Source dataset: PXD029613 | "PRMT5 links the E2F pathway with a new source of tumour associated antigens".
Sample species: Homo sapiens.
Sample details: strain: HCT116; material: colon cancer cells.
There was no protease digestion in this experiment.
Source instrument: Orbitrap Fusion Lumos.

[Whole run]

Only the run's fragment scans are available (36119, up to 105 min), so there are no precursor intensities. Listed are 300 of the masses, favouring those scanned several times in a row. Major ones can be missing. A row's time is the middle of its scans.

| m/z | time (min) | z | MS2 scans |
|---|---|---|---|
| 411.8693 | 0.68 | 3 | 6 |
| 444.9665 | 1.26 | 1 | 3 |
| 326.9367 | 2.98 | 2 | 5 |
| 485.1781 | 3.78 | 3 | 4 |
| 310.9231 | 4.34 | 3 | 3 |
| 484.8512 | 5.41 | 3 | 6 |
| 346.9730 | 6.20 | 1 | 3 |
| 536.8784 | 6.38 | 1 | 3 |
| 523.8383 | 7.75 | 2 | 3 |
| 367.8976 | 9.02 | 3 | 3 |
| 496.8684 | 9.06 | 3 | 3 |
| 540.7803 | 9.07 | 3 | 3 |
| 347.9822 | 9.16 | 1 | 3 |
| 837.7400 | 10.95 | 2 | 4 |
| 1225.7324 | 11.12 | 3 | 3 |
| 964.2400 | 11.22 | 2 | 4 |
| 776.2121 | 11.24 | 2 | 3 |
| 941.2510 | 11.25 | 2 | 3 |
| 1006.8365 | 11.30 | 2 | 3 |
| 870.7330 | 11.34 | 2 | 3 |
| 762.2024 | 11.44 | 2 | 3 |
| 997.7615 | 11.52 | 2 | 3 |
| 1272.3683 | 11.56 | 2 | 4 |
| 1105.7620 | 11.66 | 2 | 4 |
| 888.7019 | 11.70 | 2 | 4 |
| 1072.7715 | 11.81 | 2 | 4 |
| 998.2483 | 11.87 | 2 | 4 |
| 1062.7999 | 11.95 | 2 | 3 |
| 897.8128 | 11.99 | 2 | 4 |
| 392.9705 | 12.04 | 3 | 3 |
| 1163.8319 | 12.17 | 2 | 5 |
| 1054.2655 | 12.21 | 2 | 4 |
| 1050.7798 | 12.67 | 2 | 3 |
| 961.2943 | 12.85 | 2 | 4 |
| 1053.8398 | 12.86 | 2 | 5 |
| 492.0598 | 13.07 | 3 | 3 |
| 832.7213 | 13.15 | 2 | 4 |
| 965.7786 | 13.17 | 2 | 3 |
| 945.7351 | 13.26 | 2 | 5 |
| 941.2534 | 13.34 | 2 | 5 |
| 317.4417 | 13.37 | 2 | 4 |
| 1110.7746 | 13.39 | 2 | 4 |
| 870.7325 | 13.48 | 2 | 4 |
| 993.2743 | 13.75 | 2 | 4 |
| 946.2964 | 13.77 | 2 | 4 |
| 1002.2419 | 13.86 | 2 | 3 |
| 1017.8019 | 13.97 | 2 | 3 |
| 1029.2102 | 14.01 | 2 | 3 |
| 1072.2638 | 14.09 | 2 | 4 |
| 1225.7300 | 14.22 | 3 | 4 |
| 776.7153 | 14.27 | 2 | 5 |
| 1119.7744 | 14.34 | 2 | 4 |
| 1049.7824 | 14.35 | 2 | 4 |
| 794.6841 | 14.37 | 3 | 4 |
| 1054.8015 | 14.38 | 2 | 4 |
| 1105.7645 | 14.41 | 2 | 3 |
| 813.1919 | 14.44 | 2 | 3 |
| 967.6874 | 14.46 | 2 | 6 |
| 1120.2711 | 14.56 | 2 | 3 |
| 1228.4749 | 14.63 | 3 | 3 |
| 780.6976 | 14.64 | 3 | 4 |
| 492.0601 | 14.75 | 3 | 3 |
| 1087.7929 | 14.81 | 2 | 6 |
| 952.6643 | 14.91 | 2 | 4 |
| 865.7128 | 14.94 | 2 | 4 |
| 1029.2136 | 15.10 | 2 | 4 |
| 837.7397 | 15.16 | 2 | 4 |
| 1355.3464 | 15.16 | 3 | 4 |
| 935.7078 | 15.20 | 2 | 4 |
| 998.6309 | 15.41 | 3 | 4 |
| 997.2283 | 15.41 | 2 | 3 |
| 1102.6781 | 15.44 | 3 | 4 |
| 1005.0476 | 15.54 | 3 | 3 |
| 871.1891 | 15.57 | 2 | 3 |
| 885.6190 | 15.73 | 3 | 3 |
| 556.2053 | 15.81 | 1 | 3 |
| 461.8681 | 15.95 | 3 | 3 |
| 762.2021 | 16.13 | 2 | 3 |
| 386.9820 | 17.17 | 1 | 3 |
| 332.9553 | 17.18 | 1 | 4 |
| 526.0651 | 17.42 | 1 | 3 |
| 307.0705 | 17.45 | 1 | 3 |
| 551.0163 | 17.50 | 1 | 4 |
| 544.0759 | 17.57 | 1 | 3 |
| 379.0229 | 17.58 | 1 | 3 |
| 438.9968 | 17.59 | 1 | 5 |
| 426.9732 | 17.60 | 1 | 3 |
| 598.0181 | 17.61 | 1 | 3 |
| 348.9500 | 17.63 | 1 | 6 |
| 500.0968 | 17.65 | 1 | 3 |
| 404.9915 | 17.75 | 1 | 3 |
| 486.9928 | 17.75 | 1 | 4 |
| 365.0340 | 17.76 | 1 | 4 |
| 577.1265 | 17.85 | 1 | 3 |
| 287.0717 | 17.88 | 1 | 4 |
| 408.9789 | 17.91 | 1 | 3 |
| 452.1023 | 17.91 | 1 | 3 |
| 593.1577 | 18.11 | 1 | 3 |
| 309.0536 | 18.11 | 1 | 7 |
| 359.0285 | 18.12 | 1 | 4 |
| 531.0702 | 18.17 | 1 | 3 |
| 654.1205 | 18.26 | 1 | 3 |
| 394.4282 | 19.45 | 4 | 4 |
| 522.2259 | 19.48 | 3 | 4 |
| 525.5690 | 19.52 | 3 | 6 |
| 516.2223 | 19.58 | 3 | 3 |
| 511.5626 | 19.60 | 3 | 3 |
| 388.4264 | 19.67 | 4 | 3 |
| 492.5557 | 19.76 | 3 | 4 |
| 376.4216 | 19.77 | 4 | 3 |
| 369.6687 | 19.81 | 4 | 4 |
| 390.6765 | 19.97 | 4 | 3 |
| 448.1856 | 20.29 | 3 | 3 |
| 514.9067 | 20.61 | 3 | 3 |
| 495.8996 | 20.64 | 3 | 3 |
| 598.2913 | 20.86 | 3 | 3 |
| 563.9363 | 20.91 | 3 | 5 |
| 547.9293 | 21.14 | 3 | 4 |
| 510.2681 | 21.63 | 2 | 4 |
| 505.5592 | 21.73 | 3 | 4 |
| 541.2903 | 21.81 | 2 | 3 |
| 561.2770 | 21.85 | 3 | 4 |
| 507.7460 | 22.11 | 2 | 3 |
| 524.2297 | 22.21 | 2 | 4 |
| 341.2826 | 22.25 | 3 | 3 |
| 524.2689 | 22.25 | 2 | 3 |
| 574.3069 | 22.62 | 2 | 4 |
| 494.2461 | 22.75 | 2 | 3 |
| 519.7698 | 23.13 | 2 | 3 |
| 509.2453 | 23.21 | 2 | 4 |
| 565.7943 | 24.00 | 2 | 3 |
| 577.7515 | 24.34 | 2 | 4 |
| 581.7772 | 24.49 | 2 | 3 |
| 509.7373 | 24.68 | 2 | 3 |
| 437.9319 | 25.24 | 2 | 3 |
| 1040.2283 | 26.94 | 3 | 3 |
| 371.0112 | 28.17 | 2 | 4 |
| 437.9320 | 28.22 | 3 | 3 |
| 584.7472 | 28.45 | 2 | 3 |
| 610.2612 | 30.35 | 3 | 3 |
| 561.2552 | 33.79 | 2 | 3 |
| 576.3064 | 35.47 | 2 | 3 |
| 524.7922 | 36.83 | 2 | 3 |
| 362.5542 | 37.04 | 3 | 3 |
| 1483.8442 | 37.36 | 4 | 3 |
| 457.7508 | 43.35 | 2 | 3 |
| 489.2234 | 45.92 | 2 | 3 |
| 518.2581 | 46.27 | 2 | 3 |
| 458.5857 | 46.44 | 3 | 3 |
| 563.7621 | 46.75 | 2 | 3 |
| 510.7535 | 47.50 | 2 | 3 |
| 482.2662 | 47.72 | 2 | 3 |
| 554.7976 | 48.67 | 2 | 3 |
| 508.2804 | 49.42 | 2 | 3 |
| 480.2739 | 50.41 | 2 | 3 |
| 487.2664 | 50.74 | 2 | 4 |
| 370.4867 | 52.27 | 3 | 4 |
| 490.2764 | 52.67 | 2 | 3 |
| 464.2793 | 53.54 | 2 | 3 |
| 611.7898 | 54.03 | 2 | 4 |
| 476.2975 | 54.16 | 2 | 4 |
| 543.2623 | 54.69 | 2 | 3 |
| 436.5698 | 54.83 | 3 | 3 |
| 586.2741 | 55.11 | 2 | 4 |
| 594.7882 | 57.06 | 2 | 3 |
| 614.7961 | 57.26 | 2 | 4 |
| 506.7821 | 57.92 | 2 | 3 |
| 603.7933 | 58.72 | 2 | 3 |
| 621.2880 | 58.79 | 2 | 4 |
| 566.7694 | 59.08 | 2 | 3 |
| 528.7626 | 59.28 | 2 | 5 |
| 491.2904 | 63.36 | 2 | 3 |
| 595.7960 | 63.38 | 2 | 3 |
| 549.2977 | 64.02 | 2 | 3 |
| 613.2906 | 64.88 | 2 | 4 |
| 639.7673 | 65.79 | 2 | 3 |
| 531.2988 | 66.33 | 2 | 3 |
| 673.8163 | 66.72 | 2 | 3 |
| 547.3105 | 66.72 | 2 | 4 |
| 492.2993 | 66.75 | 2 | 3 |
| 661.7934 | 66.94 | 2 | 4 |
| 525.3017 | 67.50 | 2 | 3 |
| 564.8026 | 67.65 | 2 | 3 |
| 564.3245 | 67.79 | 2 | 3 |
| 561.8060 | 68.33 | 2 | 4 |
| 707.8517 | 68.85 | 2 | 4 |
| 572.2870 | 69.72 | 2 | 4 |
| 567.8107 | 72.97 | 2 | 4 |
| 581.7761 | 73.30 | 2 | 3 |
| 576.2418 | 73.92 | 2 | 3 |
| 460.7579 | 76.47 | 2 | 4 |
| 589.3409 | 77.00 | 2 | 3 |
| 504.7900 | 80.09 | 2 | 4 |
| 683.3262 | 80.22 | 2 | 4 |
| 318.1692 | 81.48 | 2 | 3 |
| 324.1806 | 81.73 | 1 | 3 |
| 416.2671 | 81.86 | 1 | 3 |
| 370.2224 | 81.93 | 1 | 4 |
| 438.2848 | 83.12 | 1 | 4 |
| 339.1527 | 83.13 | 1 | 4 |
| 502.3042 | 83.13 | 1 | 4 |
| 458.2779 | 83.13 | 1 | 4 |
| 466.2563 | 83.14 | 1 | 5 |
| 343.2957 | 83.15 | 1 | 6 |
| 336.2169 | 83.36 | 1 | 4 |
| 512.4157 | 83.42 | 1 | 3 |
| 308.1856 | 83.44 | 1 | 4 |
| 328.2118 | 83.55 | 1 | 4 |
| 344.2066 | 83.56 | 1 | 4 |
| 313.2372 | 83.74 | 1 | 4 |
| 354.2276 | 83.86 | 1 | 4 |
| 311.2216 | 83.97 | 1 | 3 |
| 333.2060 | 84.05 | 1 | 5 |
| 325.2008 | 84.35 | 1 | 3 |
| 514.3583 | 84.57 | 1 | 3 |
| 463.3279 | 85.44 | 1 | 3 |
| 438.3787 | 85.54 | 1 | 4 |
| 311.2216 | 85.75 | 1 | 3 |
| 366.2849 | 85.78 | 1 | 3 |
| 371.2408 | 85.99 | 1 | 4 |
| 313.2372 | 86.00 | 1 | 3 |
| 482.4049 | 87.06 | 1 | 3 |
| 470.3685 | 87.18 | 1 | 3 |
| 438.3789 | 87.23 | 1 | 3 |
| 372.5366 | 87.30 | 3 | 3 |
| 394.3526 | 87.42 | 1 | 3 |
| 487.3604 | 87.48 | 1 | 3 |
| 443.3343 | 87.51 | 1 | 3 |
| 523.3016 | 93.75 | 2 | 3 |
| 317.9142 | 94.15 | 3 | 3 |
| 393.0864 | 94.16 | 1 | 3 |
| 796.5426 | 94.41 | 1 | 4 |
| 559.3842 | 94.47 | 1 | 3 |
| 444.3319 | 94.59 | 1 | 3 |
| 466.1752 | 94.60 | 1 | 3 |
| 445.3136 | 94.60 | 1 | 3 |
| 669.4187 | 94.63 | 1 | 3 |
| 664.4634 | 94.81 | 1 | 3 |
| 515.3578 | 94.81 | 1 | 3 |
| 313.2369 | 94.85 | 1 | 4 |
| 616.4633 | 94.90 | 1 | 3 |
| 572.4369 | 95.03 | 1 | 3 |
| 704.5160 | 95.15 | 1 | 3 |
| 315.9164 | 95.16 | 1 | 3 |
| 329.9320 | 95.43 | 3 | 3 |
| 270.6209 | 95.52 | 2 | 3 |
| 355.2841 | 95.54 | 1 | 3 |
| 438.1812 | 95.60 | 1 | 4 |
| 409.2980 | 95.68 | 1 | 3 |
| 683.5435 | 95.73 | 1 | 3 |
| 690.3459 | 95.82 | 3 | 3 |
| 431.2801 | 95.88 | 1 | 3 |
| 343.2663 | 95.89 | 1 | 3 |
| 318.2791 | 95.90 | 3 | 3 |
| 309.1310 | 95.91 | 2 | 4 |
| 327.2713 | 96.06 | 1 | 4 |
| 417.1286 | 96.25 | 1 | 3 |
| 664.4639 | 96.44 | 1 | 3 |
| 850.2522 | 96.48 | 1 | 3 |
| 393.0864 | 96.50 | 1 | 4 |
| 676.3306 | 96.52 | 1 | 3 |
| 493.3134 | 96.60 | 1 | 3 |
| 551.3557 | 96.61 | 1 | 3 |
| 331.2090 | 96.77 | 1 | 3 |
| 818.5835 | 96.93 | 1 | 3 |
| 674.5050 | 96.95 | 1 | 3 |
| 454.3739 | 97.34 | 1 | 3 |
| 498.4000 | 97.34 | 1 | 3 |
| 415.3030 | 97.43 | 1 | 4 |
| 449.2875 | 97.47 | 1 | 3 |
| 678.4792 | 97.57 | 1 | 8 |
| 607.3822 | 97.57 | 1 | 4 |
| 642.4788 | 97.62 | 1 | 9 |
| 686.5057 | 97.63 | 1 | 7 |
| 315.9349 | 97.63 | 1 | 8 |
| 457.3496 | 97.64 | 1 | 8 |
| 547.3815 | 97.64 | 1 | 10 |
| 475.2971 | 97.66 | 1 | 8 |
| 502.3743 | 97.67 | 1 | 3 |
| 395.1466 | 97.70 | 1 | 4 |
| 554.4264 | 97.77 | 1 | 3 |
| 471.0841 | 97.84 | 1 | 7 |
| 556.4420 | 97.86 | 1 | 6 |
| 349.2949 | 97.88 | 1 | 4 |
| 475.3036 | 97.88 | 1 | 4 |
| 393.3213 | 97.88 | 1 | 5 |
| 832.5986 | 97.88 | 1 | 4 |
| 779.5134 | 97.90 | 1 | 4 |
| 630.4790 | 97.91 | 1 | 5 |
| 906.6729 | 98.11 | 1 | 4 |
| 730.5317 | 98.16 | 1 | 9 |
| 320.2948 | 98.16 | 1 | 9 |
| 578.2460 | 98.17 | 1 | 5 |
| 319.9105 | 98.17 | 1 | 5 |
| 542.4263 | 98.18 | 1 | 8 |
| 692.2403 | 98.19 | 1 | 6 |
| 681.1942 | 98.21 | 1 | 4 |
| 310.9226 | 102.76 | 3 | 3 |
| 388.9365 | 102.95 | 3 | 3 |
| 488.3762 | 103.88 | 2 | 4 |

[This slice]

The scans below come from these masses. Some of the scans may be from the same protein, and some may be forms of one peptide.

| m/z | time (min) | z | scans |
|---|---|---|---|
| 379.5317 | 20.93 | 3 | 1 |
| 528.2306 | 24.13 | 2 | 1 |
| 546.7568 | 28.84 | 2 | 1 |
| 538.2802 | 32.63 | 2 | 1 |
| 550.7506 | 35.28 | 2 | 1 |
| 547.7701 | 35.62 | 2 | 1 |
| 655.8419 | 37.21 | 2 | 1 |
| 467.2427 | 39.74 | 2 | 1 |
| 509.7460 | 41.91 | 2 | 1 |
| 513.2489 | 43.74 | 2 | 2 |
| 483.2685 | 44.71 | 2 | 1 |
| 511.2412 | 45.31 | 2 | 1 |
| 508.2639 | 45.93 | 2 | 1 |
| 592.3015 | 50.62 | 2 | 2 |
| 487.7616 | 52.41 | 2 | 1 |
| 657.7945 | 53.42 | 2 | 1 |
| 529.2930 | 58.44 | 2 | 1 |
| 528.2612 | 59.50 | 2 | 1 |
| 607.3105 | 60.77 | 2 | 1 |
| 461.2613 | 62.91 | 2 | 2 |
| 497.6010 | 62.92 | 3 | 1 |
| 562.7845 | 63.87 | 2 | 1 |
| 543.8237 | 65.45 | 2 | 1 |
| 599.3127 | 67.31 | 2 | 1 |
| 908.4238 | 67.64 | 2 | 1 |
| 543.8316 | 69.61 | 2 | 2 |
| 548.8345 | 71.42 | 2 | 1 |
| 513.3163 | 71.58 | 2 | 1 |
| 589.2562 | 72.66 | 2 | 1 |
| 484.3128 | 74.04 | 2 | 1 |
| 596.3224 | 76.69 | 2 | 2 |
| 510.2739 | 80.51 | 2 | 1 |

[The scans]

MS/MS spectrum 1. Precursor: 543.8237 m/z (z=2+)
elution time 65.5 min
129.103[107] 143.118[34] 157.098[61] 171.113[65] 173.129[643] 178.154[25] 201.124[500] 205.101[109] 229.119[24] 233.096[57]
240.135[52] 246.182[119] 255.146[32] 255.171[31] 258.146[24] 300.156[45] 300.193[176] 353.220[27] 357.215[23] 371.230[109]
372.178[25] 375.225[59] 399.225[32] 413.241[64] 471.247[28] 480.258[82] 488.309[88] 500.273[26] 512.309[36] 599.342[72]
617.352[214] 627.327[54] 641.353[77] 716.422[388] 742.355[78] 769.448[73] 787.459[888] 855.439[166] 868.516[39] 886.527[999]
Peptide: SLVAVELEKV, 99%
Protein: Conserved oligomeric Golgi complex subunit 4 (COG4, Q9H9E3)
Identified fragments: internal-VA-CO at 143.118, internal-VA at 171.113, a2 at 173.129, b2 at 201.124, internal-VE at 229.119, internal-EK-H2O at 240.135, y2 at 246.182, internal-EK at 258.146, internal-AVE at 300.156, b3 at 300.193, b4-H2O at 353.220, y3-H2O at 357.215, b4 at 371.230, internal-ELE at 372.178, y3 at 375.225, internal-VAVE at 399.225, internal-AVEL at 413.241, internal-VELE at 471.247, y4 at 488.309, internal-ELEK at 500.273, b6 at 599.342, y5 at 617.352, y6 at 716.422, y7-H2O at 769.448, y7 at 787.459, y8-H2O at 868.516, y8 at 886.527

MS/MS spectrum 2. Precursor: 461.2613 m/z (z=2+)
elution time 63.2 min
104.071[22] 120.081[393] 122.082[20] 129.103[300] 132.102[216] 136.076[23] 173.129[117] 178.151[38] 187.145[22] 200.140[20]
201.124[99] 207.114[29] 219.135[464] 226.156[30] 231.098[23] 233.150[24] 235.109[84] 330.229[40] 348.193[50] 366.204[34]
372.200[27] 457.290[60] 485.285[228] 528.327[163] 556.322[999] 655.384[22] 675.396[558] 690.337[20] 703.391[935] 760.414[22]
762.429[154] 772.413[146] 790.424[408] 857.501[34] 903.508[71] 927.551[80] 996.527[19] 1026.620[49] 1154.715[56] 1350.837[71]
Peptide: RSAGLAFSL, 75%; or TGRGIAFSI, 10%
Different peptides fit this precursor.
Protein: Serpin H1 (SERPINH1, P50454), if the peptide is right
Identified fragments for the first candidate: F immonium at 120.081, y1 at 132.102, y2-H2O at 201.124, internal-FS-CO at 207.114, y2 at 219.135, internal-FS at 235.109, y3-H2O at 348.193, y3 at 366.204, b4 at 372.200, a5 at 457.290, b5 at 485.285, a6 at 528.327, b6 at 556.322, a7 at 675.396, b7 at 703.391, a8 at 762.429, b8-H2O at 772.413, b8 at 790.424

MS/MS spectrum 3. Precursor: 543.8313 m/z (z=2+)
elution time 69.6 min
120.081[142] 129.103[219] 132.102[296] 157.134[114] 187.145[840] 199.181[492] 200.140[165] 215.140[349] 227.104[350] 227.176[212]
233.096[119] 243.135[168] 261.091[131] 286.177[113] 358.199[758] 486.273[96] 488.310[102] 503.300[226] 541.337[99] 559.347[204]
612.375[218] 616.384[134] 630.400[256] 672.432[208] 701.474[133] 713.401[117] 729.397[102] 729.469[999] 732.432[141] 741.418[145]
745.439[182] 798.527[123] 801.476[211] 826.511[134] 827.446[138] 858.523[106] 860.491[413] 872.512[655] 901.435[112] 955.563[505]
Peptide: LLQKFVPEI, 99%
Protein: Glutamine and serine-rich protein 1 (QSER1, Q2KHR3)
Identified fragments: F immonium at 120.081, y1 at 132.102, a2 at 199.181, internal-PE at 227.104, b2 at 227.176, y2-H2O at 243.135, y3 at 358.199, internal-QKFV at 503.300, b5 at 630.400, a6 at 701.474, b6 at 729.469, y6 at 732.432, y7 at 860.491, b8 at 955.563

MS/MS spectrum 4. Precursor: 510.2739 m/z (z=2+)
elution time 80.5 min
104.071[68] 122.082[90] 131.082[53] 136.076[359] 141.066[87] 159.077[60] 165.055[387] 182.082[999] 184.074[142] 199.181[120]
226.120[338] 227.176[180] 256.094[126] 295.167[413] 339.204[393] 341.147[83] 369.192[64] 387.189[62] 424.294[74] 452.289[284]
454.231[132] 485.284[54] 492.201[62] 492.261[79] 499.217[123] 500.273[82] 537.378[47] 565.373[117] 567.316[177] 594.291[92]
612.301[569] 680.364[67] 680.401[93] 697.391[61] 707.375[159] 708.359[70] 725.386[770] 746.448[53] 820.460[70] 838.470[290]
Peptide: GTDPQLLLY, 99%
Protein: Chondroitin sulfate proteoglycan 4 (CSPG4, Q6UVK1)
Identified fragments: a2 at 131.082, Y immonium at 136.076, b2-H2O at 141.066, b2 at 159.077, y1 at 182.082, internal-LL-CO at 199.181, internal-PQ at 226.120, internal-LL at 227.176, b3-H2O at 256.094, y2 at 295.167, internal-PQL at 339.204, internal-DPQ at 341.147, internal-PQLL at 452.289, internal-DPQL at 454.231, b5 at 499.217, internal-PQLLL at 565.373, b6-H2O at 594.291, b6 at 612.301, a7 at 697.391, b7-H2O at 707.375, b7-NH3 at 708.359, b7 at 725.386, y6 at 746.448, b8-H2O at 820.460, b8 at 838.470

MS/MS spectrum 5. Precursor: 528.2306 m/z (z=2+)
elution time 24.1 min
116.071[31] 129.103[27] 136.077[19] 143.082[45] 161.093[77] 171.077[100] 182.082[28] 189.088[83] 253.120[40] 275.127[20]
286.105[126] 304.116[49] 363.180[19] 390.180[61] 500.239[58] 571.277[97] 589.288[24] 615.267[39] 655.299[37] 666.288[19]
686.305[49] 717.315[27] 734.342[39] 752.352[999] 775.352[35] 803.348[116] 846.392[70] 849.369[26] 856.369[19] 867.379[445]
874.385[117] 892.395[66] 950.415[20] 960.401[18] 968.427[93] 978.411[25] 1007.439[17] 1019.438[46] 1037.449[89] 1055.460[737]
Peptide: STDPQHHAY, 99%
Protein: Chondroitin sulfate proteoglycan 4 (CSPG4, Q6UVK1)
Identified fragments: Y immonium at 136.077, a2 at 161.093, b2-H2O at 171.077, y1 at 182.082, b2 at 189.088, y2 at 253.120, internal-HH at 275.127, b3-H2O at 286.105, b3 at 304.116, internal-PQH at 363.180, y3 at 390.180, internal-PQHH at 500.239, internal-PQHHA at 571.277, y5 at 655.299, b6 at 666.288, y6 at 752.352, a7 at 775.352, b7 at 803.348, a8 at 846.392, y7-H2O at 849.369, b8-H2O at 856.369, y7 at 867.379, b8 at 874.385, y8-H2O at 950.415, y8 at 968.427, precursor at 1055.460

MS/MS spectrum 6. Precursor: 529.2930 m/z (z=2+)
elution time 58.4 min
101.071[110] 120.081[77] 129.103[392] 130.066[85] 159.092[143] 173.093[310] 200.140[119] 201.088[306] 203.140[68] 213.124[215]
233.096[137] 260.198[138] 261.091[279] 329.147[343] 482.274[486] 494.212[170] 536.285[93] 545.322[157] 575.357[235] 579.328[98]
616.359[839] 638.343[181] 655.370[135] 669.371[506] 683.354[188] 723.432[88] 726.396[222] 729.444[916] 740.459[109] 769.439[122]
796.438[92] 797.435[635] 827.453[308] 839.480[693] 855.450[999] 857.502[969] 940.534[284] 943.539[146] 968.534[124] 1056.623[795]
Peptide: AEQIARWIA, 99%
Protein: Dolichyl-diphosphooligosaccharide--protein glycosyltransferase subunit MAGT1 (MAGT1, Q9H0U3)
Identified fragments: Q immonium at 101.071, W immonium at 159.092, a2 at 173.093, b2 at 201.088, y2 at 203.140, b3 at 329.147, y4 at 545.322, y5 at 616.359, b6 at 669.371, y6 at 729.444, a7 at 827.453, b7 at 855.450, y7 at 857.502, a8 at 940.534, b8 at 968.534
Likely co-fragmented peptide: RLPDPFAKI [z=2] - y2 at 260.198, b4 at 482.274, y5 at 575.357, b5 at 579.328, b6 at 726.396, b7 at 797.435

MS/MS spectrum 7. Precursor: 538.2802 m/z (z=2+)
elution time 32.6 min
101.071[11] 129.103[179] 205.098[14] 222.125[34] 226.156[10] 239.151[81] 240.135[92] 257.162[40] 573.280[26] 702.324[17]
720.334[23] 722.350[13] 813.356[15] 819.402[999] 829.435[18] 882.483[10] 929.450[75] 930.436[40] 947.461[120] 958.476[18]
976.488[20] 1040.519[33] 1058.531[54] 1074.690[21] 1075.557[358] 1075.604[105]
Peptide: KQPGRFDEV, 99%
Protein: Unconventional myosin-Ic (MYO1C, O00159)
Identified fragments: Q immonium at 101.071, b2-H2O at 239.151, b2-NH3 at 240.135, b2 at 257.162, internal-PGRFD at 573.280, internal-PGRFDE at 702.324, y6 at 722.350, y7 at 819.402, b7 at 829.435, y8-H2O at 929.450, y8-NH3 at 930.436, y8 at 947.461, b8 at 958.476, precursor at 1075.557

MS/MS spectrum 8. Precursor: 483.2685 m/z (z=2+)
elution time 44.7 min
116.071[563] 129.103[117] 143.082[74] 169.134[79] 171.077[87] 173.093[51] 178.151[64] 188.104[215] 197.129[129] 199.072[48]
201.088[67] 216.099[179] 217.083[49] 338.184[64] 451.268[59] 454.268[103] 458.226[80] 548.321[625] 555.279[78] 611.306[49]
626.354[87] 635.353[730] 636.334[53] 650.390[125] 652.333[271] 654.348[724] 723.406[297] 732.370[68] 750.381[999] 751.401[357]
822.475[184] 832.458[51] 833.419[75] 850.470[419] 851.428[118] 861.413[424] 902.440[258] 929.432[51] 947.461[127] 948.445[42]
Peptide: AEKEPVPVP, 99%
Protein: NudC domain-containing protein 3 (NUDCD3, Q8IVD9)
Identified fragments: y1 at 116.071, a2 at 173.093, y2-H2O at 197.129, b2 at 201.088, internal-KEPV at 454.268, b4 at 458.226, b5 at 555.279, a6 at 626.354, b6-H2O at 636.334, b6 at 654.348, a7 at 723.406, b7 at 751.401, a8 at 822.475, b8-H2O at 832.458, b8 at 850.470
Likely co-fragmented peptide: NTDSPLRY [z=2] - b2 at 216.099, y2 at 338.184, y3 at 451.268, y4 at 548.321, y5 at 635.353, y6 at 750.381, y7 at 851.428

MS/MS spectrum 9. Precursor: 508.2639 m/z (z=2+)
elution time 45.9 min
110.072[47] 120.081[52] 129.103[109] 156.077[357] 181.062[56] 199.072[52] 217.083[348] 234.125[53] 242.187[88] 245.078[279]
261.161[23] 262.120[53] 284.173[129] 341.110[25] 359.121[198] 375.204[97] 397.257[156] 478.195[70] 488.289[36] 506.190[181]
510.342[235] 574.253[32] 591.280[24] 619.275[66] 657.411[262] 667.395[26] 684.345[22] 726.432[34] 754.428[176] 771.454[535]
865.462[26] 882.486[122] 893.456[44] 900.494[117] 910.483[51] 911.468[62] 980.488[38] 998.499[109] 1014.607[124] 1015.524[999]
Peptide: DENFILKH, 99%
Protein: NK-tumor recognition protein (NKTR, P30414) (or a close relative)
Identified fragments: H immonium at 110.072, F immonium at 120.081, y1 at 156.077, a2 at 217.083, internal-NF-CO at 234.125, internal-LK at 242.187, b2 at 245.078, internal-FI at 261.161, internal-NF at 262.120, y2 at 284.173, b3-H2O at 341.110, b3 at 359.121, internal-NFI at 375.204, y3 at 397.257, a4 at 478.195, internal-NFIL at 488.289, b4 at 506.190, y4 at 510.342, a5 at 591.280, b5 at 619.275, y5 at 657.411, y6-NH3 at 754.428, y6 at 771.454, y7-H2O at 882.486, y7 at 900.494, precursor at 1015.524

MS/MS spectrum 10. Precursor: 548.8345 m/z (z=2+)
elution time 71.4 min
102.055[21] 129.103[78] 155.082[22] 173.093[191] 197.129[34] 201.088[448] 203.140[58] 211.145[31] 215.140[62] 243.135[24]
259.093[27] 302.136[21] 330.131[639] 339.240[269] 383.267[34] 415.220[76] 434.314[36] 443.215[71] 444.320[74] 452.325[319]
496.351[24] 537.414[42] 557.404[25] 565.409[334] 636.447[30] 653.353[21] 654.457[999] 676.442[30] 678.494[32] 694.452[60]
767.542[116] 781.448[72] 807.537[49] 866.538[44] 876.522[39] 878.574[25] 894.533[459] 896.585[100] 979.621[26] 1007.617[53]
Peptide: AEEIPLKILA, 99%
Protein: Insulin-like growth factor 2 mRNA-binding protein 2 (IGF2BP2, Q9Y6M1)
Identified fragments: E immonium at 102.055, a2 at 173.093, b2 at 201.088, y2 at 203.140, internal-IP at 211.145, internal-EI-CO at 215.140, internal-EI at 243.135, internal-EE at 259.093, a3 at 302.136, b3 at 330.131, internal-PLK at 339.240, a4 at 415.220, b4 at 443.215, y4 at 444.320, internal-IPLK at 452.325, y5 at 557.404, internal-PLKIL at 565.409, b6 at 653.353, y6 at 654.457, y7 at 767.542, b7 at 781.448, a8 at 866.538, b8-H2O at 876.522, y8-H2O at 878.574, b8 at 894.533, y8 at 896.585, a9 at 979.621, b9 at 1007.617

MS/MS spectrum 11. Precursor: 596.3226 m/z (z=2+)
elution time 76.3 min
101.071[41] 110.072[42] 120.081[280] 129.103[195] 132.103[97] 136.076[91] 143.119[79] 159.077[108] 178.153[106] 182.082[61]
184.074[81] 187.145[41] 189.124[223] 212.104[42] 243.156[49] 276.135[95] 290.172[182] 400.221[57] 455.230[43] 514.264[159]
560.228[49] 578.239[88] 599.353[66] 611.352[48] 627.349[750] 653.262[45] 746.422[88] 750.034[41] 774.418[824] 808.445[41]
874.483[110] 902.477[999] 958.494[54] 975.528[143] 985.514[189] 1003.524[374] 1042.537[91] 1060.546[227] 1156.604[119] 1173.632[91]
Peptide: RLDEIFQTGL, 99%
Protein: Heterogeneous nuclear ribonucleoprotein R (HNRNPR, O43390)
Identified fragments: Q immonium at 101.071, F immonium at 120.081, y1 at 132.103, internal-TG at 159.077, y2 at 189.124, internal-FQ at 276.135, y3 at 290.172, y4-H2O at 400.221, b4 at 514.264, a5 at 599.353, b5 at 627.349, a6 at 746.422, b6 at 774.418, a7 at 874.483, b7 at 902.477, a8 at 975.528, b8-H2O at 985.514, b8 at 1003.524, b9-H2O at 1042.537, b9 at 1060.546

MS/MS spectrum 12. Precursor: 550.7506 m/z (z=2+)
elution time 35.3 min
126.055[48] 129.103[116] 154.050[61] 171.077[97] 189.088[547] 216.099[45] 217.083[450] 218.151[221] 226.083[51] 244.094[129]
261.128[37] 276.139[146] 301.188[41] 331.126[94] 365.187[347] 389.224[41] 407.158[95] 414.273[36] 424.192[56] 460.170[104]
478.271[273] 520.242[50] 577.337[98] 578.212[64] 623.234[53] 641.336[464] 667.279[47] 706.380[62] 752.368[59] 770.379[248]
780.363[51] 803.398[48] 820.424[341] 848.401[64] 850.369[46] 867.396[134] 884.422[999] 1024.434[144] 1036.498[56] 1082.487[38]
Peptide: SENEYIM[+15.9949]KA, 99%
Protein: Exportin-2 (CSE1L, P55060)
Identified fragments: a2 at 189.088, internal-EN-CO at 216.099, b2 at 217.083, y2 at 218.151, internal-EN-H2O at 226.083, internal-EN at 244.094, internal-IM[+15.9949] at 261.128, internal-M[+15.9949]K at 276.139, y3-CH4SO at 301.188, b3 at 331.126, y3 at 365.187, internal-IM[+15.9949]K at 389.224, internal-NEY at 407.158, y4-CH4SO at 414.273, internal-YIM[+15.9949] at 424.192, b4 at 460.170, y4 at 478.271, internal-NEYI at 520.242, y5-CH4SO at 577.337, b5 at 623.234, y5 at 641.336, y6-CH4SO at 706.380, y6-H2O at 752.368, y6 at 770.379, y7-CH4SO at 820.424, y7-NH3 at 867.396, y7 at 884.422

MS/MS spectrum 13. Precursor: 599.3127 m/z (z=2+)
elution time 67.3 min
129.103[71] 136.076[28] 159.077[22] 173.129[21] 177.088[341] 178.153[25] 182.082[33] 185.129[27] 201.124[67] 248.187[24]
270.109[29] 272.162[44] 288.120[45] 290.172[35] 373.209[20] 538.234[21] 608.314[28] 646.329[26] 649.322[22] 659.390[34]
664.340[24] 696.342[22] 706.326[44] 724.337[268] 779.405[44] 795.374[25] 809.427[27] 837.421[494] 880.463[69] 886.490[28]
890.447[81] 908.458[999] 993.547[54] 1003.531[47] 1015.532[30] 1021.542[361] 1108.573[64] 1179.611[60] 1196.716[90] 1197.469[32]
Peptide: KMYDSVLALSA, 99%
Protein: Claudin-7 (CLDN7, O95471)
Identified fragments: Y immonium at 136.076, y2-H2O at 159.077, internal-LS-CO at 173.129, y2 at 177.088, internal-LA at 185.129, internal-LS at 201.124, y3-H2O at 272.162, y3 at 290.172, b4 at 538.234, a6 at 696.342, b6-H2O at 706.326, b6 at 724.337, a7 at 809.427, b7 at 837.421, a8 at 880.463, b8-H2O at 890.447, b8 at 908.458, a9 at 993.547, b9-H2O at 1003.531, b9 at 1021.542, b10 at 1108.573

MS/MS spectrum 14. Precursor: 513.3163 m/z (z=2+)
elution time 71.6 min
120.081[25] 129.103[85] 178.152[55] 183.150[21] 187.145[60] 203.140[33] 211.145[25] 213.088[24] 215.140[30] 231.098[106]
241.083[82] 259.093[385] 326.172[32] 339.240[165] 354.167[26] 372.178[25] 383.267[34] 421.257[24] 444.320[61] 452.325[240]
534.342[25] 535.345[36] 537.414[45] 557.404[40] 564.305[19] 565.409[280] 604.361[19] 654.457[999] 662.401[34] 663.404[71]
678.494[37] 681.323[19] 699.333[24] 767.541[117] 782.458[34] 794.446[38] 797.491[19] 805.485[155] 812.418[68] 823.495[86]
Relative to scan 10, the neutral mass is about 71.04 Da lighter. Shared peaks include scan 10's y2, y4, y5, y6 and y7. Moved by the same mass: scan 10's b3 to 259.093 (b2 here), b4 to 372.178 (b3 here), b8 to 823.495 (b7 here).
Peptide: EEIPLKILA, 99%
Protein: Insulin-like growth factor 2 mRNA-binding protein 2 (IGF2BP2, Q9Y6M1) (or a close relative)
Identified fragments: internal-IP-CO at 183.150, y2 at 203.140, internal-IP at 211.145, a2 at 231.098, b2-H2O at 241.083, b2 at 259.093, internal-PLK at 339.240, b3-H2O at 354.167, b3 at 372.178, y4 at 444.320, internal-IPLK at 452.325, y5 at 557.404, b5-H2O at 564.305, internal-PLKIL at 565.409, y6 at 654.457, y7 at 767.541, b7-H2O at 805.485, b7 at 823.495

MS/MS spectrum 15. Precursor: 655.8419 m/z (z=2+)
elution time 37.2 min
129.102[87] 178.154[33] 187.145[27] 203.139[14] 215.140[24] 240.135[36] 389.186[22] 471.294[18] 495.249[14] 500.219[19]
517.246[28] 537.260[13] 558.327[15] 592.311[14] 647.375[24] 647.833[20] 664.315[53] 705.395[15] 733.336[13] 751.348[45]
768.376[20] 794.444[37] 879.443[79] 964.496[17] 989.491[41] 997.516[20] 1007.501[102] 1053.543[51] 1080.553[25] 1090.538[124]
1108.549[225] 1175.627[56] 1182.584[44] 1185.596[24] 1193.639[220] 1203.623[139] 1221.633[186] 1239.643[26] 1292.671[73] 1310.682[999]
Peptide: KEMQFSKQTIA, 99%
Protein: Centromere protein S (CENPS, Q8N2Z9)
Identified fragments: internal-TI-CO at 187.145, y2 at 203.139, internal-TI at 215.140, b2-H2O at 240.135, b3 at 389.186, internal-KQTI at 471.294, b8-H2O^2 at 495.249, b4-NH3 at 500.219, b4 at 517.246, y6 at 647.375, b5 at 664.315, b6-H2O at 733.336, b6 at 751.348, y7 at 794.444, b7 at 879.443, b8-H2O at 989.491, b8 at 1007.501, y9 at 1053.543, a9 at 1080.553, b9-H2O at 1090.538, b9 at 1108.549, y10 at 1182.584, a10 at 1193.639, b10-H2O at 1203.623, b10 at 1221.633, precursor at 1310.682

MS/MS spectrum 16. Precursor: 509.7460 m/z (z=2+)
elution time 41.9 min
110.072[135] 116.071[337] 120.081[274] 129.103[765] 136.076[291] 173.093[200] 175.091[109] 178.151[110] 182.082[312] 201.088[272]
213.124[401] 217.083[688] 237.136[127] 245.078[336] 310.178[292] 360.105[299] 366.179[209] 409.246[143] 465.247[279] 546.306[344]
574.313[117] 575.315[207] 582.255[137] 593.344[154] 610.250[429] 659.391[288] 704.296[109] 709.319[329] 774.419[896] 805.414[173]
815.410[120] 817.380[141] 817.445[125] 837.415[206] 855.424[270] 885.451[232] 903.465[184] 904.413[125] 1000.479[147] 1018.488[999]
Peptide: DEDLHVKY, 99%
Protein: Solute carrier family 12 member 4 (SLC12A4, Q9UP95)
Identified fragments: H immonium at 110.072, Y immonium at 136.076, y1 at 182.082, a2 at 217.083, internal-HV at 237.136, b2 at 245.078, y2 at 310.178, b3 at 360.105, internal-DLH at 366.179, y3 at 409.246, internal-DLHV at 465.247, y4 at 546.306, a5 at 582.255, b5 at 610.250, y5 at 659.391, b6 at 709.319, y6 at 774.419, b7 at 837.415, y7-H2O at 885.451, y7 at 903.465, precursor at 1018.488

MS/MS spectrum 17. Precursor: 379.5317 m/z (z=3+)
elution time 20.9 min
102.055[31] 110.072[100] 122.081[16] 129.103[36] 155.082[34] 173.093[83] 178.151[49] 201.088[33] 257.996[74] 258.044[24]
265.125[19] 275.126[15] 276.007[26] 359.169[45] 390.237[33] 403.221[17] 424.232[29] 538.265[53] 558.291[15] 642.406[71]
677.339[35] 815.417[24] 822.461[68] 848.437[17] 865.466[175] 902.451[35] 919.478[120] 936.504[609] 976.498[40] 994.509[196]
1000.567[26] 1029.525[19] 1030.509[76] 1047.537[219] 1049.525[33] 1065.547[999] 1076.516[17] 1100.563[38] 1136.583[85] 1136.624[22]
Peptide: AENKRYREA, 99%
Protein: Tetratricopeptide repeat protein 33 (TTC33, Q6PID6)
Identified fragments: E immonium at 102.055, a2 at 173.093, b2 at 201.088, y6-NH3^2 at 403.221, y4 at 538.265, y5-NH3 at 677.339, y6 at 822.461, y7-NH3 at 919.478, y7 at 936.504, b8-H2O at 1029.525, b8-NH3 at 1030.509, b8 at 1047.537, y8 at 1065.547, precursor at 1136.583

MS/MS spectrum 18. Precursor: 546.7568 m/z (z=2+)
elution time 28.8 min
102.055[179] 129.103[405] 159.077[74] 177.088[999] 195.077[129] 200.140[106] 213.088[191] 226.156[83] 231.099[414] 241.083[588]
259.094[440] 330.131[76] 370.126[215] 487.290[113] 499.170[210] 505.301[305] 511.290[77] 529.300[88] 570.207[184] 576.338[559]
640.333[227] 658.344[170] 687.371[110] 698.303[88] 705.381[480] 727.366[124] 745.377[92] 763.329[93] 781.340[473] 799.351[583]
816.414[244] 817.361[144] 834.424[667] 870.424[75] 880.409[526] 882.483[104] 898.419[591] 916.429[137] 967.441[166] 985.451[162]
Peptide: EEEEAKTVSA, 99%
Protein: NudC domain-containing protein 3 (NUDCD3, Q8IVD9)
Identified fragments: a1 at 102.055, y2-H2O at 159.077, y2 at 177.088, internal-AK at 200.140, a2 at 231.099, b2-H2O at 241.083, b2 at 259.094, internal-EEA at 330.131, b3-H2O at 370.126, y5-H2O at 487.290, b4-H2O at 499.170, y5 at 505.301, b5-H2O at 570.207, y6 at 576.338, y7-H2O at 687.371, b6-H2O at 698.303, y7 at 705.381, b7-H2O at 799.351, y8-H2O at 816.414, b7 at 817.361, y8 at 834.424, b8-H2O at 898.419, b8 at 916.429, b9-H2O at 985.451

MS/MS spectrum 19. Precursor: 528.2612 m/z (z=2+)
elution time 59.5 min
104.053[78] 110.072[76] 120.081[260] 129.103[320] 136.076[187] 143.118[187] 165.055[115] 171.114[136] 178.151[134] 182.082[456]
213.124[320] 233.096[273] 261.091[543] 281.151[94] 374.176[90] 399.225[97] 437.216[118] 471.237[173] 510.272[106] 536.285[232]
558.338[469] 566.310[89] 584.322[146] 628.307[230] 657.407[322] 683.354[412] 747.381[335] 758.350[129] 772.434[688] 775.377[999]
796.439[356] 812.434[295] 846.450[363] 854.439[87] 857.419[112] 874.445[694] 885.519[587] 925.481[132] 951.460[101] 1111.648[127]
Peptide: NEDRIFVY, 99%
Protein: E3 ubiquitin-protein ligase RNF213 (RNF213, Q63HN8)
Identified fragments: F immonium at 120.081, Y immonium at 136.076, y1 at 182.082, y2 at 281.151, y7^2 at 471.237, b5 at 628.307, a6 at 747.381, b6-NH3 at 758.350, b6 at 775.377, y6 at 812.434, a7 at 846.450, b7-NH3 at 857.419, b7 at 874.445

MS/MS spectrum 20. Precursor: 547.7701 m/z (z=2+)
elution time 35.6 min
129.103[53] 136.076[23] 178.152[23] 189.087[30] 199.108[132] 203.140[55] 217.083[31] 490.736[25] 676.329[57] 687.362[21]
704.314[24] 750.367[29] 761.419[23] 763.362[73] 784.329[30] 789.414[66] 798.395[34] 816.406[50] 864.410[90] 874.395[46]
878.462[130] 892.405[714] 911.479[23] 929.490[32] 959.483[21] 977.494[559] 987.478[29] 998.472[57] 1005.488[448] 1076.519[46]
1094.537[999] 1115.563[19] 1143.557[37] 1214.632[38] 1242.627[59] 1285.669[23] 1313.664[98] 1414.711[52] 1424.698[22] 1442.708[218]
Peptide: SEKRMMEIA, 99%
Protein: DNA-directed RNA polymerase I subunit RPA49 (POLR1E, Q9GZS1)
Identified fragments: a2 at 189.087, y2 at 203.140, b2 at 217.083, y6 at 750.367, b6 at 763.362, a7 at 864.410, b7-H2O at 874.395, y7 at 878.462, b7 at 892.405, a8 at 977.494, b8-H2O at 987.478, b8 at 1005.488, precursor at 1094.537

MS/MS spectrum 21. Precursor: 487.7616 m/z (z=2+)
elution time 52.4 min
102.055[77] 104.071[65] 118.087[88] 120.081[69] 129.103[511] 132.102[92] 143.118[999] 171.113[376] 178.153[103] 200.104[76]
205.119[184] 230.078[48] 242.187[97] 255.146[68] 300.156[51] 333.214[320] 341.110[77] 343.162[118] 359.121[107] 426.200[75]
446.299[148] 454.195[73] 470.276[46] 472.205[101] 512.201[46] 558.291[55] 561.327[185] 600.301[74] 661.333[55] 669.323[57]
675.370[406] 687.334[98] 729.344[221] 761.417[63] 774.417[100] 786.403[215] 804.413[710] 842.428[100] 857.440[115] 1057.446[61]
Peptide: GLENDLKSV, 99%
Protein: Programmed cell death 6-interacting protein (PDCD6IP, Q8WUM4)
Identified fragments: E immonium at 102.055, y1 at 118.087, a2 at 143.118, b2 at 171.113, y2 at 205.119, internal-ND at 230.078, internal-LK at 242.187, b3 at 300.156, y3 at 333.214, internal-END-H2O at 341.110, internal-NDL at 343.162, internal-END at 359.121, y4 at 446.299, internal-LEND at 472.205, b5-NH3 at 512.201, y5 at 561.327, y6 at 675.370, y7-H2O at 786.403, y7 at 804.413, b8 at 857.440

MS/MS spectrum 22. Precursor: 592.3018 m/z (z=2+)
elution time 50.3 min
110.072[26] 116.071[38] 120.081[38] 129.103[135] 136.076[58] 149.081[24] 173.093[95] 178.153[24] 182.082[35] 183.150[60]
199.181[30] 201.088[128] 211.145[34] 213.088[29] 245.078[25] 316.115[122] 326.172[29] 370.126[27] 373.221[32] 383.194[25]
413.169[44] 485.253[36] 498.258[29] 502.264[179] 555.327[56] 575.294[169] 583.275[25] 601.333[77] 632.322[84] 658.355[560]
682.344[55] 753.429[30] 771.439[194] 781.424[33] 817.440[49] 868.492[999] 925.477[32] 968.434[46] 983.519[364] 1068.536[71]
Peptide: AEDPLGVERTP, 99%
Protein: Zinc finger protein 512B (ZNF512B, Q96KM6)
Identified fragments: y1 at 116.071, a2 at 173.093, internal-PL-CO at 183.150, b2 at 201.088, internal-PL at 211.145, internal-DP at 213.088, internal-ED at 245.078, b3 at 316.115, internal-DPL at 326.172, y3 at 373.221, internal-DPLG at 383.194, b4 at 413.169, y4 at 502.264, b6 at 583.275, y5 at 601.333, y6 at 658.355, b7 at 682.344, y7-H2O at 753.429, y7 at 771.439, y8 at 868.492, y9 at 983.519, b10 at 1068.536

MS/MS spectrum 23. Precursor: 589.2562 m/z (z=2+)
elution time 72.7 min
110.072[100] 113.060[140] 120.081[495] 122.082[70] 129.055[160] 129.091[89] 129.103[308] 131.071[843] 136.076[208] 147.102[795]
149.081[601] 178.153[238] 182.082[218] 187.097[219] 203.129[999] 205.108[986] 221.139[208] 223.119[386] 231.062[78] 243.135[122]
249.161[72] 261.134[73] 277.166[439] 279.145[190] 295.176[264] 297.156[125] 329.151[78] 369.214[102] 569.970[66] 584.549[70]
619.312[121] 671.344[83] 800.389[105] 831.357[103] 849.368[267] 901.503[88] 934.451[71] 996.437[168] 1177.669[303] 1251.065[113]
Peptide: DDFEDKVFY, 99%
Protein: Interferon-induced protein with tetratricopeptide repeats 2 (IFIT2, P09913)
Identified fragments: F immonium at 120.081, Y immonium at 136.076, y1 at 182.082, b2 at 231.062, y2 at 329.151, y5 at 671.344, y6 at 800.389, b7-H2O at 831.357, b7 at 849.368, b8 at 996.437

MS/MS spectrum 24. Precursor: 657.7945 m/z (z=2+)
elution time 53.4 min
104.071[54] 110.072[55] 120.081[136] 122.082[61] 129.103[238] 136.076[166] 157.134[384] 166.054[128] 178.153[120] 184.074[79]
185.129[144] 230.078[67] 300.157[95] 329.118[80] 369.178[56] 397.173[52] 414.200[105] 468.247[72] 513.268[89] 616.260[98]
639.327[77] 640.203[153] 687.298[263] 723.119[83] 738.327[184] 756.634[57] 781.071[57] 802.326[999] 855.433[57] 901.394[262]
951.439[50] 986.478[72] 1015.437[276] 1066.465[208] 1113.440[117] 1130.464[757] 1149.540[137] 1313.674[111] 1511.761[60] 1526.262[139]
Peptide: ALDNVDARMYM[+15.9949], 99%
Protein: Ubiquitin-like modifier-activating enzyme 1 (UBA1, P22314)
Identified fragments: Y immonium at 136.076, a2 at 157.134, y1 at 166.054, b2 at 185.129, internal-DN at 230.078, b3 at 300.157, y2 at 329.118, b4-NH3 at 397.173, b4 at 414.200, b5 at 513.268, y4 at 616.260, y5 at 687.298, y6-CH4SO at 738.327, y6 at 802.326, b8 at 855.433, y7 at 901.394, y8-CH4SO at 951.439, b9 at 986.478, y8 at 1015.437, y9-CH4SO at 1066.465, y9-NH3 at 1113.440, y9 at 1130.464, b10 at 1149.540

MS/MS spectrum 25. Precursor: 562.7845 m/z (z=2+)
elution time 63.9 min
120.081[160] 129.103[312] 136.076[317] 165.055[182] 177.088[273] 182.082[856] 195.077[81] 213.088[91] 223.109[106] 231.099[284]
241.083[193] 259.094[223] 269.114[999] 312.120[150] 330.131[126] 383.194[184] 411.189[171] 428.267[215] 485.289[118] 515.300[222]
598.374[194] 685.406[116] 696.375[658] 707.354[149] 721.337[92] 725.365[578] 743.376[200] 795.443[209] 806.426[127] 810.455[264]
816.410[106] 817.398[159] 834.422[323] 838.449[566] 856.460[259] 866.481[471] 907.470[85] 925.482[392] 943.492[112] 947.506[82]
Peptide: EEAVKWISY, 99%
Protein: Activating signal cointegrator 1 complex subunit 3 (ASCC3, Q8N3C0)
Identified fragments: Y immonium at 136.076, y1 at 182.082, a2 at 231.099, b2-H2O at 241.083, b2 at 259.094, y2 at 269.114, b3-H2O at 312.120, b3 at 330.131, b4-H2O at 411.189, internal-KWI at 428.267, internal-AVKW at 485.289, internal-KWIS at 515.300, y5 at 696.375, b6-H2O at 725.365, b6 at 743.376, y6 at 795.443, b7-H2O at 838.449, b7 at 856.460, y7 at 866.481, b8-H2O at 925.482, b8 at 943.492

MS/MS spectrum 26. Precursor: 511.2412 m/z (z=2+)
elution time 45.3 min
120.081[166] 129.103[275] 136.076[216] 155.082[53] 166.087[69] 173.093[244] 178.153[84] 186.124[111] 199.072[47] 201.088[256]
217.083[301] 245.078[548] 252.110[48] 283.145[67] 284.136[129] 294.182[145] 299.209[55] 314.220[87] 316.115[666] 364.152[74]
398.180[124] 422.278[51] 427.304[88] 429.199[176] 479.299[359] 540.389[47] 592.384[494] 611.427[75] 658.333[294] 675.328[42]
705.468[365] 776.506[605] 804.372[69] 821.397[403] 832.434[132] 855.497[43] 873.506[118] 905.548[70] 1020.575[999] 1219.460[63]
Peptide: AEYFINHGA, 98%
Protein: Protein phosphatase 1 regulatory subunit 12B (PPP1R12B, O60237)
Identified fragments: F immonium at 120.081, Y immonium at 136.076, a2 at 173.093, b2 at 201.088, y3 at 284.136, b3 at 364.152, y4 at 398.180, b7-H2O^2 at 429.199, y6 at 658.333, y7-NH3 at 804.372, y7 at 821.397

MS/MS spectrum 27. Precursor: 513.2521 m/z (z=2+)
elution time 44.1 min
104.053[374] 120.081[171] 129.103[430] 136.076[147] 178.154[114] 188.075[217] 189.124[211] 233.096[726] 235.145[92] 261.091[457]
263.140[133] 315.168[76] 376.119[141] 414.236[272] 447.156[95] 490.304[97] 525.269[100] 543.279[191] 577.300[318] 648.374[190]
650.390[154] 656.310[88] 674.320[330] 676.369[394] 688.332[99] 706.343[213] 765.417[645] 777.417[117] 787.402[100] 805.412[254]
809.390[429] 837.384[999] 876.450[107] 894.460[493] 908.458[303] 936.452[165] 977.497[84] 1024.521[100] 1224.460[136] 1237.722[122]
Peptide: MEDAKVYVA, 99%
Protein: Thioredoxin domain-containing protein 5 (TXNDC5, Q8NBS9)
Identified fragments: M immonium at 104.053, Y immonium at 136.076, y2 at 189.124, a2 at 233.096, internal-VY-CO at 235.145, b2 at 261.091, internal-VY at 263.140, internal-DAK at 315.168, b3 at 376.119, internal-DAKV at 414.236, b4 at 447.156, internal-KVYV at 490.304, y6 at 650.390, b6-H2O at 656.310, b6 at 674.320, y7 at 765.417, a7 at 809.390, b7 at 837.384, y8-H2O at 876.450, y8 at 894.460, a8 at 908.458, b8 at 936.452

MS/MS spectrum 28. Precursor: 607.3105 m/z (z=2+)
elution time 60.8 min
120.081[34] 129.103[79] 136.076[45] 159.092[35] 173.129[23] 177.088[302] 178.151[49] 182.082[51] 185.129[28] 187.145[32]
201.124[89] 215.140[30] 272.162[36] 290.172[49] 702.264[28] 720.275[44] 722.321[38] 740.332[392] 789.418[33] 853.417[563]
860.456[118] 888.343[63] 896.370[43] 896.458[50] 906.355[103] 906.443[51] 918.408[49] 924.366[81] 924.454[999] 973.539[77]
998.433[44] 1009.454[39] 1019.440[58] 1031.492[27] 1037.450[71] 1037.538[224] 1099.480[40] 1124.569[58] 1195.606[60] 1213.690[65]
Against scan 13, this peptide measures about 16.00 Da heavier. The peaks in common include that scan's y2 and y3. Moved by the same mass: that scan's b6 to 740.332, b7 to 853.417, b8 to 924.454, b9 to 1037.538, b10 to 1124.569.
Peptide: KM[+15.9949]YDSVLALSA, 99%
Protein: Claudin-7 (CLDN7, O95471)
Identified fragments: Y immonium at 136.076, internal-LS-CO at 173.129, y2 at 177.088, internal-LA at 185.129, internal-LS at 201.124, y3-H2O at 272.162, y3 at 290.172, b6-H2O at 722.321, b6 at 740.332, b7-CH4SO at 789.418, b7 at 853.417, b8-CH4SO at 860.456, a8 at 896.458, b8-H2O at 906.443, b8 at 924.454, b9-CH4SO at 973.539, b9 at 1037.538, b10 at 1124.569

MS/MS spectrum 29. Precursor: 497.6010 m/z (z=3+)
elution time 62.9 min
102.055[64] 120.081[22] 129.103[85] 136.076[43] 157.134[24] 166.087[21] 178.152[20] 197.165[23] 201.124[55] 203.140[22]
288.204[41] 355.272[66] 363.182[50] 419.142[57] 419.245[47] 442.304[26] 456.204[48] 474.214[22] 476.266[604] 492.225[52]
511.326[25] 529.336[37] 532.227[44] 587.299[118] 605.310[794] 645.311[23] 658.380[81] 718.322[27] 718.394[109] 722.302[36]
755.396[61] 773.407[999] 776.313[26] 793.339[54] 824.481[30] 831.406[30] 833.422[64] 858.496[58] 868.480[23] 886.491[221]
Peptide: KLLSSEDIEGMRL, 99%
Protein: Methionine aminopeptidase 1 (METAP1, P53582)
Identified fragments: E immonium at 102.055, internal-LS at 201.124, y2 at 288.204, b3 at 355.272, internal-SSED at 419.142, y3 at 419.245, b4 at 442.304, internal-EGMR at 474.214, y4 at 476.266, b5-H2O at 511.326, b5 at 529.336, y5-H2O at 587.299, y5 at 605.310, b6 at 658.380, y6 at 718.394, b7-H2O at 755.396, b7 at 773.407, y7 at 833.422, a8 at 858.496, b8-H2O at 868.480, b8 at 886.491

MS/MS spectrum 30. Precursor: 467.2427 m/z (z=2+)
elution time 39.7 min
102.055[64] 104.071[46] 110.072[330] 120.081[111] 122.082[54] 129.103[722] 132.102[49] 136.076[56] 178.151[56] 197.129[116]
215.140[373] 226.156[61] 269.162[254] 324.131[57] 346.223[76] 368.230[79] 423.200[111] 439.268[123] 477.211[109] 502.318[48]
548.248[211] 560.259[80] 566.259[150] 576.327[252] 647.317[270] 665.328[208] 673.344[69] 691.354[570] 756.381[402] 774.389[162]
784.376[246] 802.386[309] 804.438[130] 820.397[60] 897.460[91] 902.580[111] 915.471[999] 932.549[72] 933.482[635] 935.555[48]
Peptide: EIDHAVHL, 99%
Protein: Methionine aminopeptidase 1 (METAP1, P53582)
Identified fragments: a1 at 102.055, H immonium at 110.072, y1 at 132.102, a2 at 215.140, y2 at 269.162, internal-DHA at 324.131, y3 at 368.230, internal-DHAV at 423.200, y4 at 439.268, b4-H2O at 477.211, b5-H2O at 548.248, b5 at 566.259, y5 at 576.327, b6-H2O at 647.317, b6 at 665.328, y6-H2O at 673.344, y6 at 691.354, a7 at 774.389, b7-H2O at 784.376, b7 at 802.386, y7 at 804.438, precursor at 933.482

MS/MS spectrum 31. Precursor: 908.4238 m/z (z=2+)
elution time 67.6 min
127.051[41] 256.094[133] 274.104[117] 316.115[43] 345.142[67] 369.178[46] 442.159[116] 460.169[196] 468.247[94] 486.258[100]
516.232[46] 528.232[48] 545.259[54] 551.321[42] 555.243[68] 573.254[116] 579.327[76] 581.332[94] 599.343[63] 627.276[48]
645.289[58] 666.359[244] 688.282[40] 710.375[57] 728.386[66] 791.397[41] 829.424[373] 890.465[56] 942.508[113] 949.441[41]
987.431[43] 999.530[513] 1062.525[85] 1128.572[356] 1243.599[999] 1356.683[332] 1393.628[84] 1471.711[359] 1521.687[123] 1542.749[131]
Peptide: GSEADIDEGLYSRQLY, 99%
Protein: Ubiquitin-like modifier-activating enzyme 1 (UBA1, P22314)
Identified fragments: b2-H2O at 127.051, b3-H2O at 256.094, b3 at 274.104, internal-EAD at 316.115, b4 at 345.142, b5-H2O at 442.159, b5 at 460.169, a6 at 545.259, b6-H2O at 555.243, b6 at 573.254, y4 at 579.327, y5 at 666.359, b7 at 688.282, y6 at 829.424, y7 at 942.508, b10 at 987.431, y8 at 999.530, y9 at 1128.572, y10 at 1243.599, y11 at 1356.683, b13 at 1393.628, y12 at 1471.711, b14 at 1521.687, y13 at 1542.749

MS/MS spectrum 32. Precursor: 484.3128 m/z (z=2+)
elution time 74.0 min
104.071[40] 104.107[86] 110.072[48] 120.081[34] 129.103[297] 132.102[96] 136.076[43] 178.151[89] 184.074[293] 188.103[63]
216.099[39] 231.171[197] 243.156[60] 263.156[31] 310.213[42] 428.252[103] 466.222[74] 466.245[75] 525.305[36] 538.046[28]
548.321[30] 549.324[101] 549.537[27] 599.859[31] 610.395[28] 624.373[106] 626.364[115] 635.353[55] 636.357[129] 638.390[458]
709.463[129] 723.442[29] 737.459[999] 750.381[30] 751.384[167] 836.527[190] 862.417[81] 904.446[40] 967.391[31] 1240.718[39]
Peptide: KADIPLVVL, 90%; or DLKAPVIVI, 10%
Different peptides fit this precursor.
Protein: Tudor domain-containing protein 7 (TDRD7, Q8NHU6)
Identified fragments for the first candidate: y1 at 132.102, y2 at 231.171, b5^2 at 263.156, internal-PLV at 310.213, b4 at 428.252, b5 at 525.305, a6 at 610.395, b6 at 638.390, a7 at 709.463, b7 at 737.459, b8 at 836.527

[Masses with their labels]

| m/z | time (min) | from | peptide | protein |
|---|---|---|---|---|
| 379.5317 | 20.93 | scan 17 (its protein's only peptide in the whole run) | AENKRYREA | TTC33 (rests on one peptide) |
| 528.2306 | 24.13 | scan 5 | STDPQHHAY | CSPG4 |
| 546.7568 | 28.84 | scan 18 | EEEEAKTVSA | NUDCD3 |
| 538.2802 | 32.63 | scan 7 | KQPGRFDEV | MYO1C |
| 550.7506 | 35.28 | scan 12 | SENEYIM[+15.9949]KA | CSE1L |
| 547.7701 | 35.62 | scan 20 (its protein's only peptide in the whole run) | SEKRMMEIA | POLR1E (rests on one peptide) |
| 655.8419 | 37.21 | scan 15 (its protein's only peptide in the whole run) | KEMQFSKQTIA | CENPS (rests on one peptide) |
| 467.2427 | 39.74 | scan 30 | EIDHAVHL | METAP1 |
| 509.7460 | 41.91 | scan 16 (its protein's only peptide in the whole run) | DEDLHVKY | SLC12A4 (rests on one peptide) |
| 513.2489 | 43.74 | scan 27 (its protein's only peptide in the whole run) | MEDAKVYVA | TXNDC5 (rests on one peptide) |
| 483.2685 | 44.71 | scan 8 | AEKEPVPVP | NUDCD3 |
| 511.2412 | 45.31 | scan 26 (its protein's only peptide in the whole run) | AEYFINHGA | PPP1R12B (rests on one peptide) |
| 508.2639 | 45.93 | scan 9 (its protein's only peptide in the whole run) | DENFILKH | NKTR (or a close relative) (rests on one peptide) |
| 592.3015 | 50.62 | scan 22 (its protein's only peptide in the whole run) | AEDPLGVERTP | ZNF512B (rests on one peptide) |
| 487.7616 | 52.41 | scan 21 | GLENDLKSV | PDCD6IP |
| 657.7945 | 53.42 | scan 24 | ALDNVDARMYM[+15.9949] | UBA1 |
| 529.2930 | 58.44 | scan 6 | AEQIARWIA | MAGT1 |
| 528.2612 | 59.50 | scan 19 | NEDRIFVY | RNF213 |
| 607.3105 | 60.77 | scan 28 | KM[+15.9949]YDSVLALSA | CLDN7 |
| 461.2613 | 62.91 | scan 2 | RSAGLAFSL (uncertain) | SERPINH1, if the peptide is right |
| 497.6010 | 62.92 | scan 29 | KLLSSEDIEGMRL | METAP1 |
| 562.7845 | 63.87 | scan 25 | EEAVKWISY | ASCC3 |
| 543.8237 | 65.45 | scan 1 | SLVAVELEKV | COG4 |
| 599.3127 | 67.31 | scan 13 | KMYDSVLALSA | CLDN7 |
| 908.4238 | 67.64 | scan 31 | GSEADIDEGLYSRQLY | UBA1 |
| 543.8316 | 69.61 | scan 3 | LLQKFVPEI | QSER1 |
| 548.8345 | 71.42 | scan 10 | AEEIPLKILA | IGF2BP2 |
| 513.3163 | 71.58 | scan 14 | EEIPLKILA | IGF2BP2 (or a close relative) |
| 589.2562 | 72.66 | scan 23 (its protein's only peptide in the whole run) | DDFEDKVFY | IFIT2 (rests on one peptide) |
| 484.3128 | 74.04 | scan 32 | KADIPLVVL | TDRD7 |
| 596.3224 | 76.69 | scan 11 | RLDEIFQTGL | HNRNPR |
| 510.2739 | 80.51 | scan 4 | GTDPQLLLY | CSPG4 |

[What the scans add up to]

- Scans 4 and 5: 2 peptides of Chondroitin sulfate proteoglycan 4 (CSPG4, Q6UVK1). These scans cover residues 745-753 and 1612-1620 of its 2322 residues.
- Scans 8 and 18: 2 peptides of NudC domain-containing protein 3 (NUDCD3, Q8IVD9). These scans cover residues 92-101 and 104-112 of its 361 residues.
- Scans 10 and 14: 2 peptides of Insulin-like growth factor 2 mRNA-binding protein 2 (IGF2BP2, Q9Y6M1). These scans cover residues 272-281 of its 599 residues. 1 of the peptides could also come from a close relative.
- Scans 24 and 31: 2 peptides of Ubiquitin-like modifier-activating enzyme 1 (UBA1, P22314). These scans cover residues 45-60 and 574-584 of its 1058 residues.
- Scans 29 and 30: 2 peptides of Methionine aminopeptidase 1 (METAP1, P53582). These scans cover residues 129-141 and 165-172 of its 386 residues.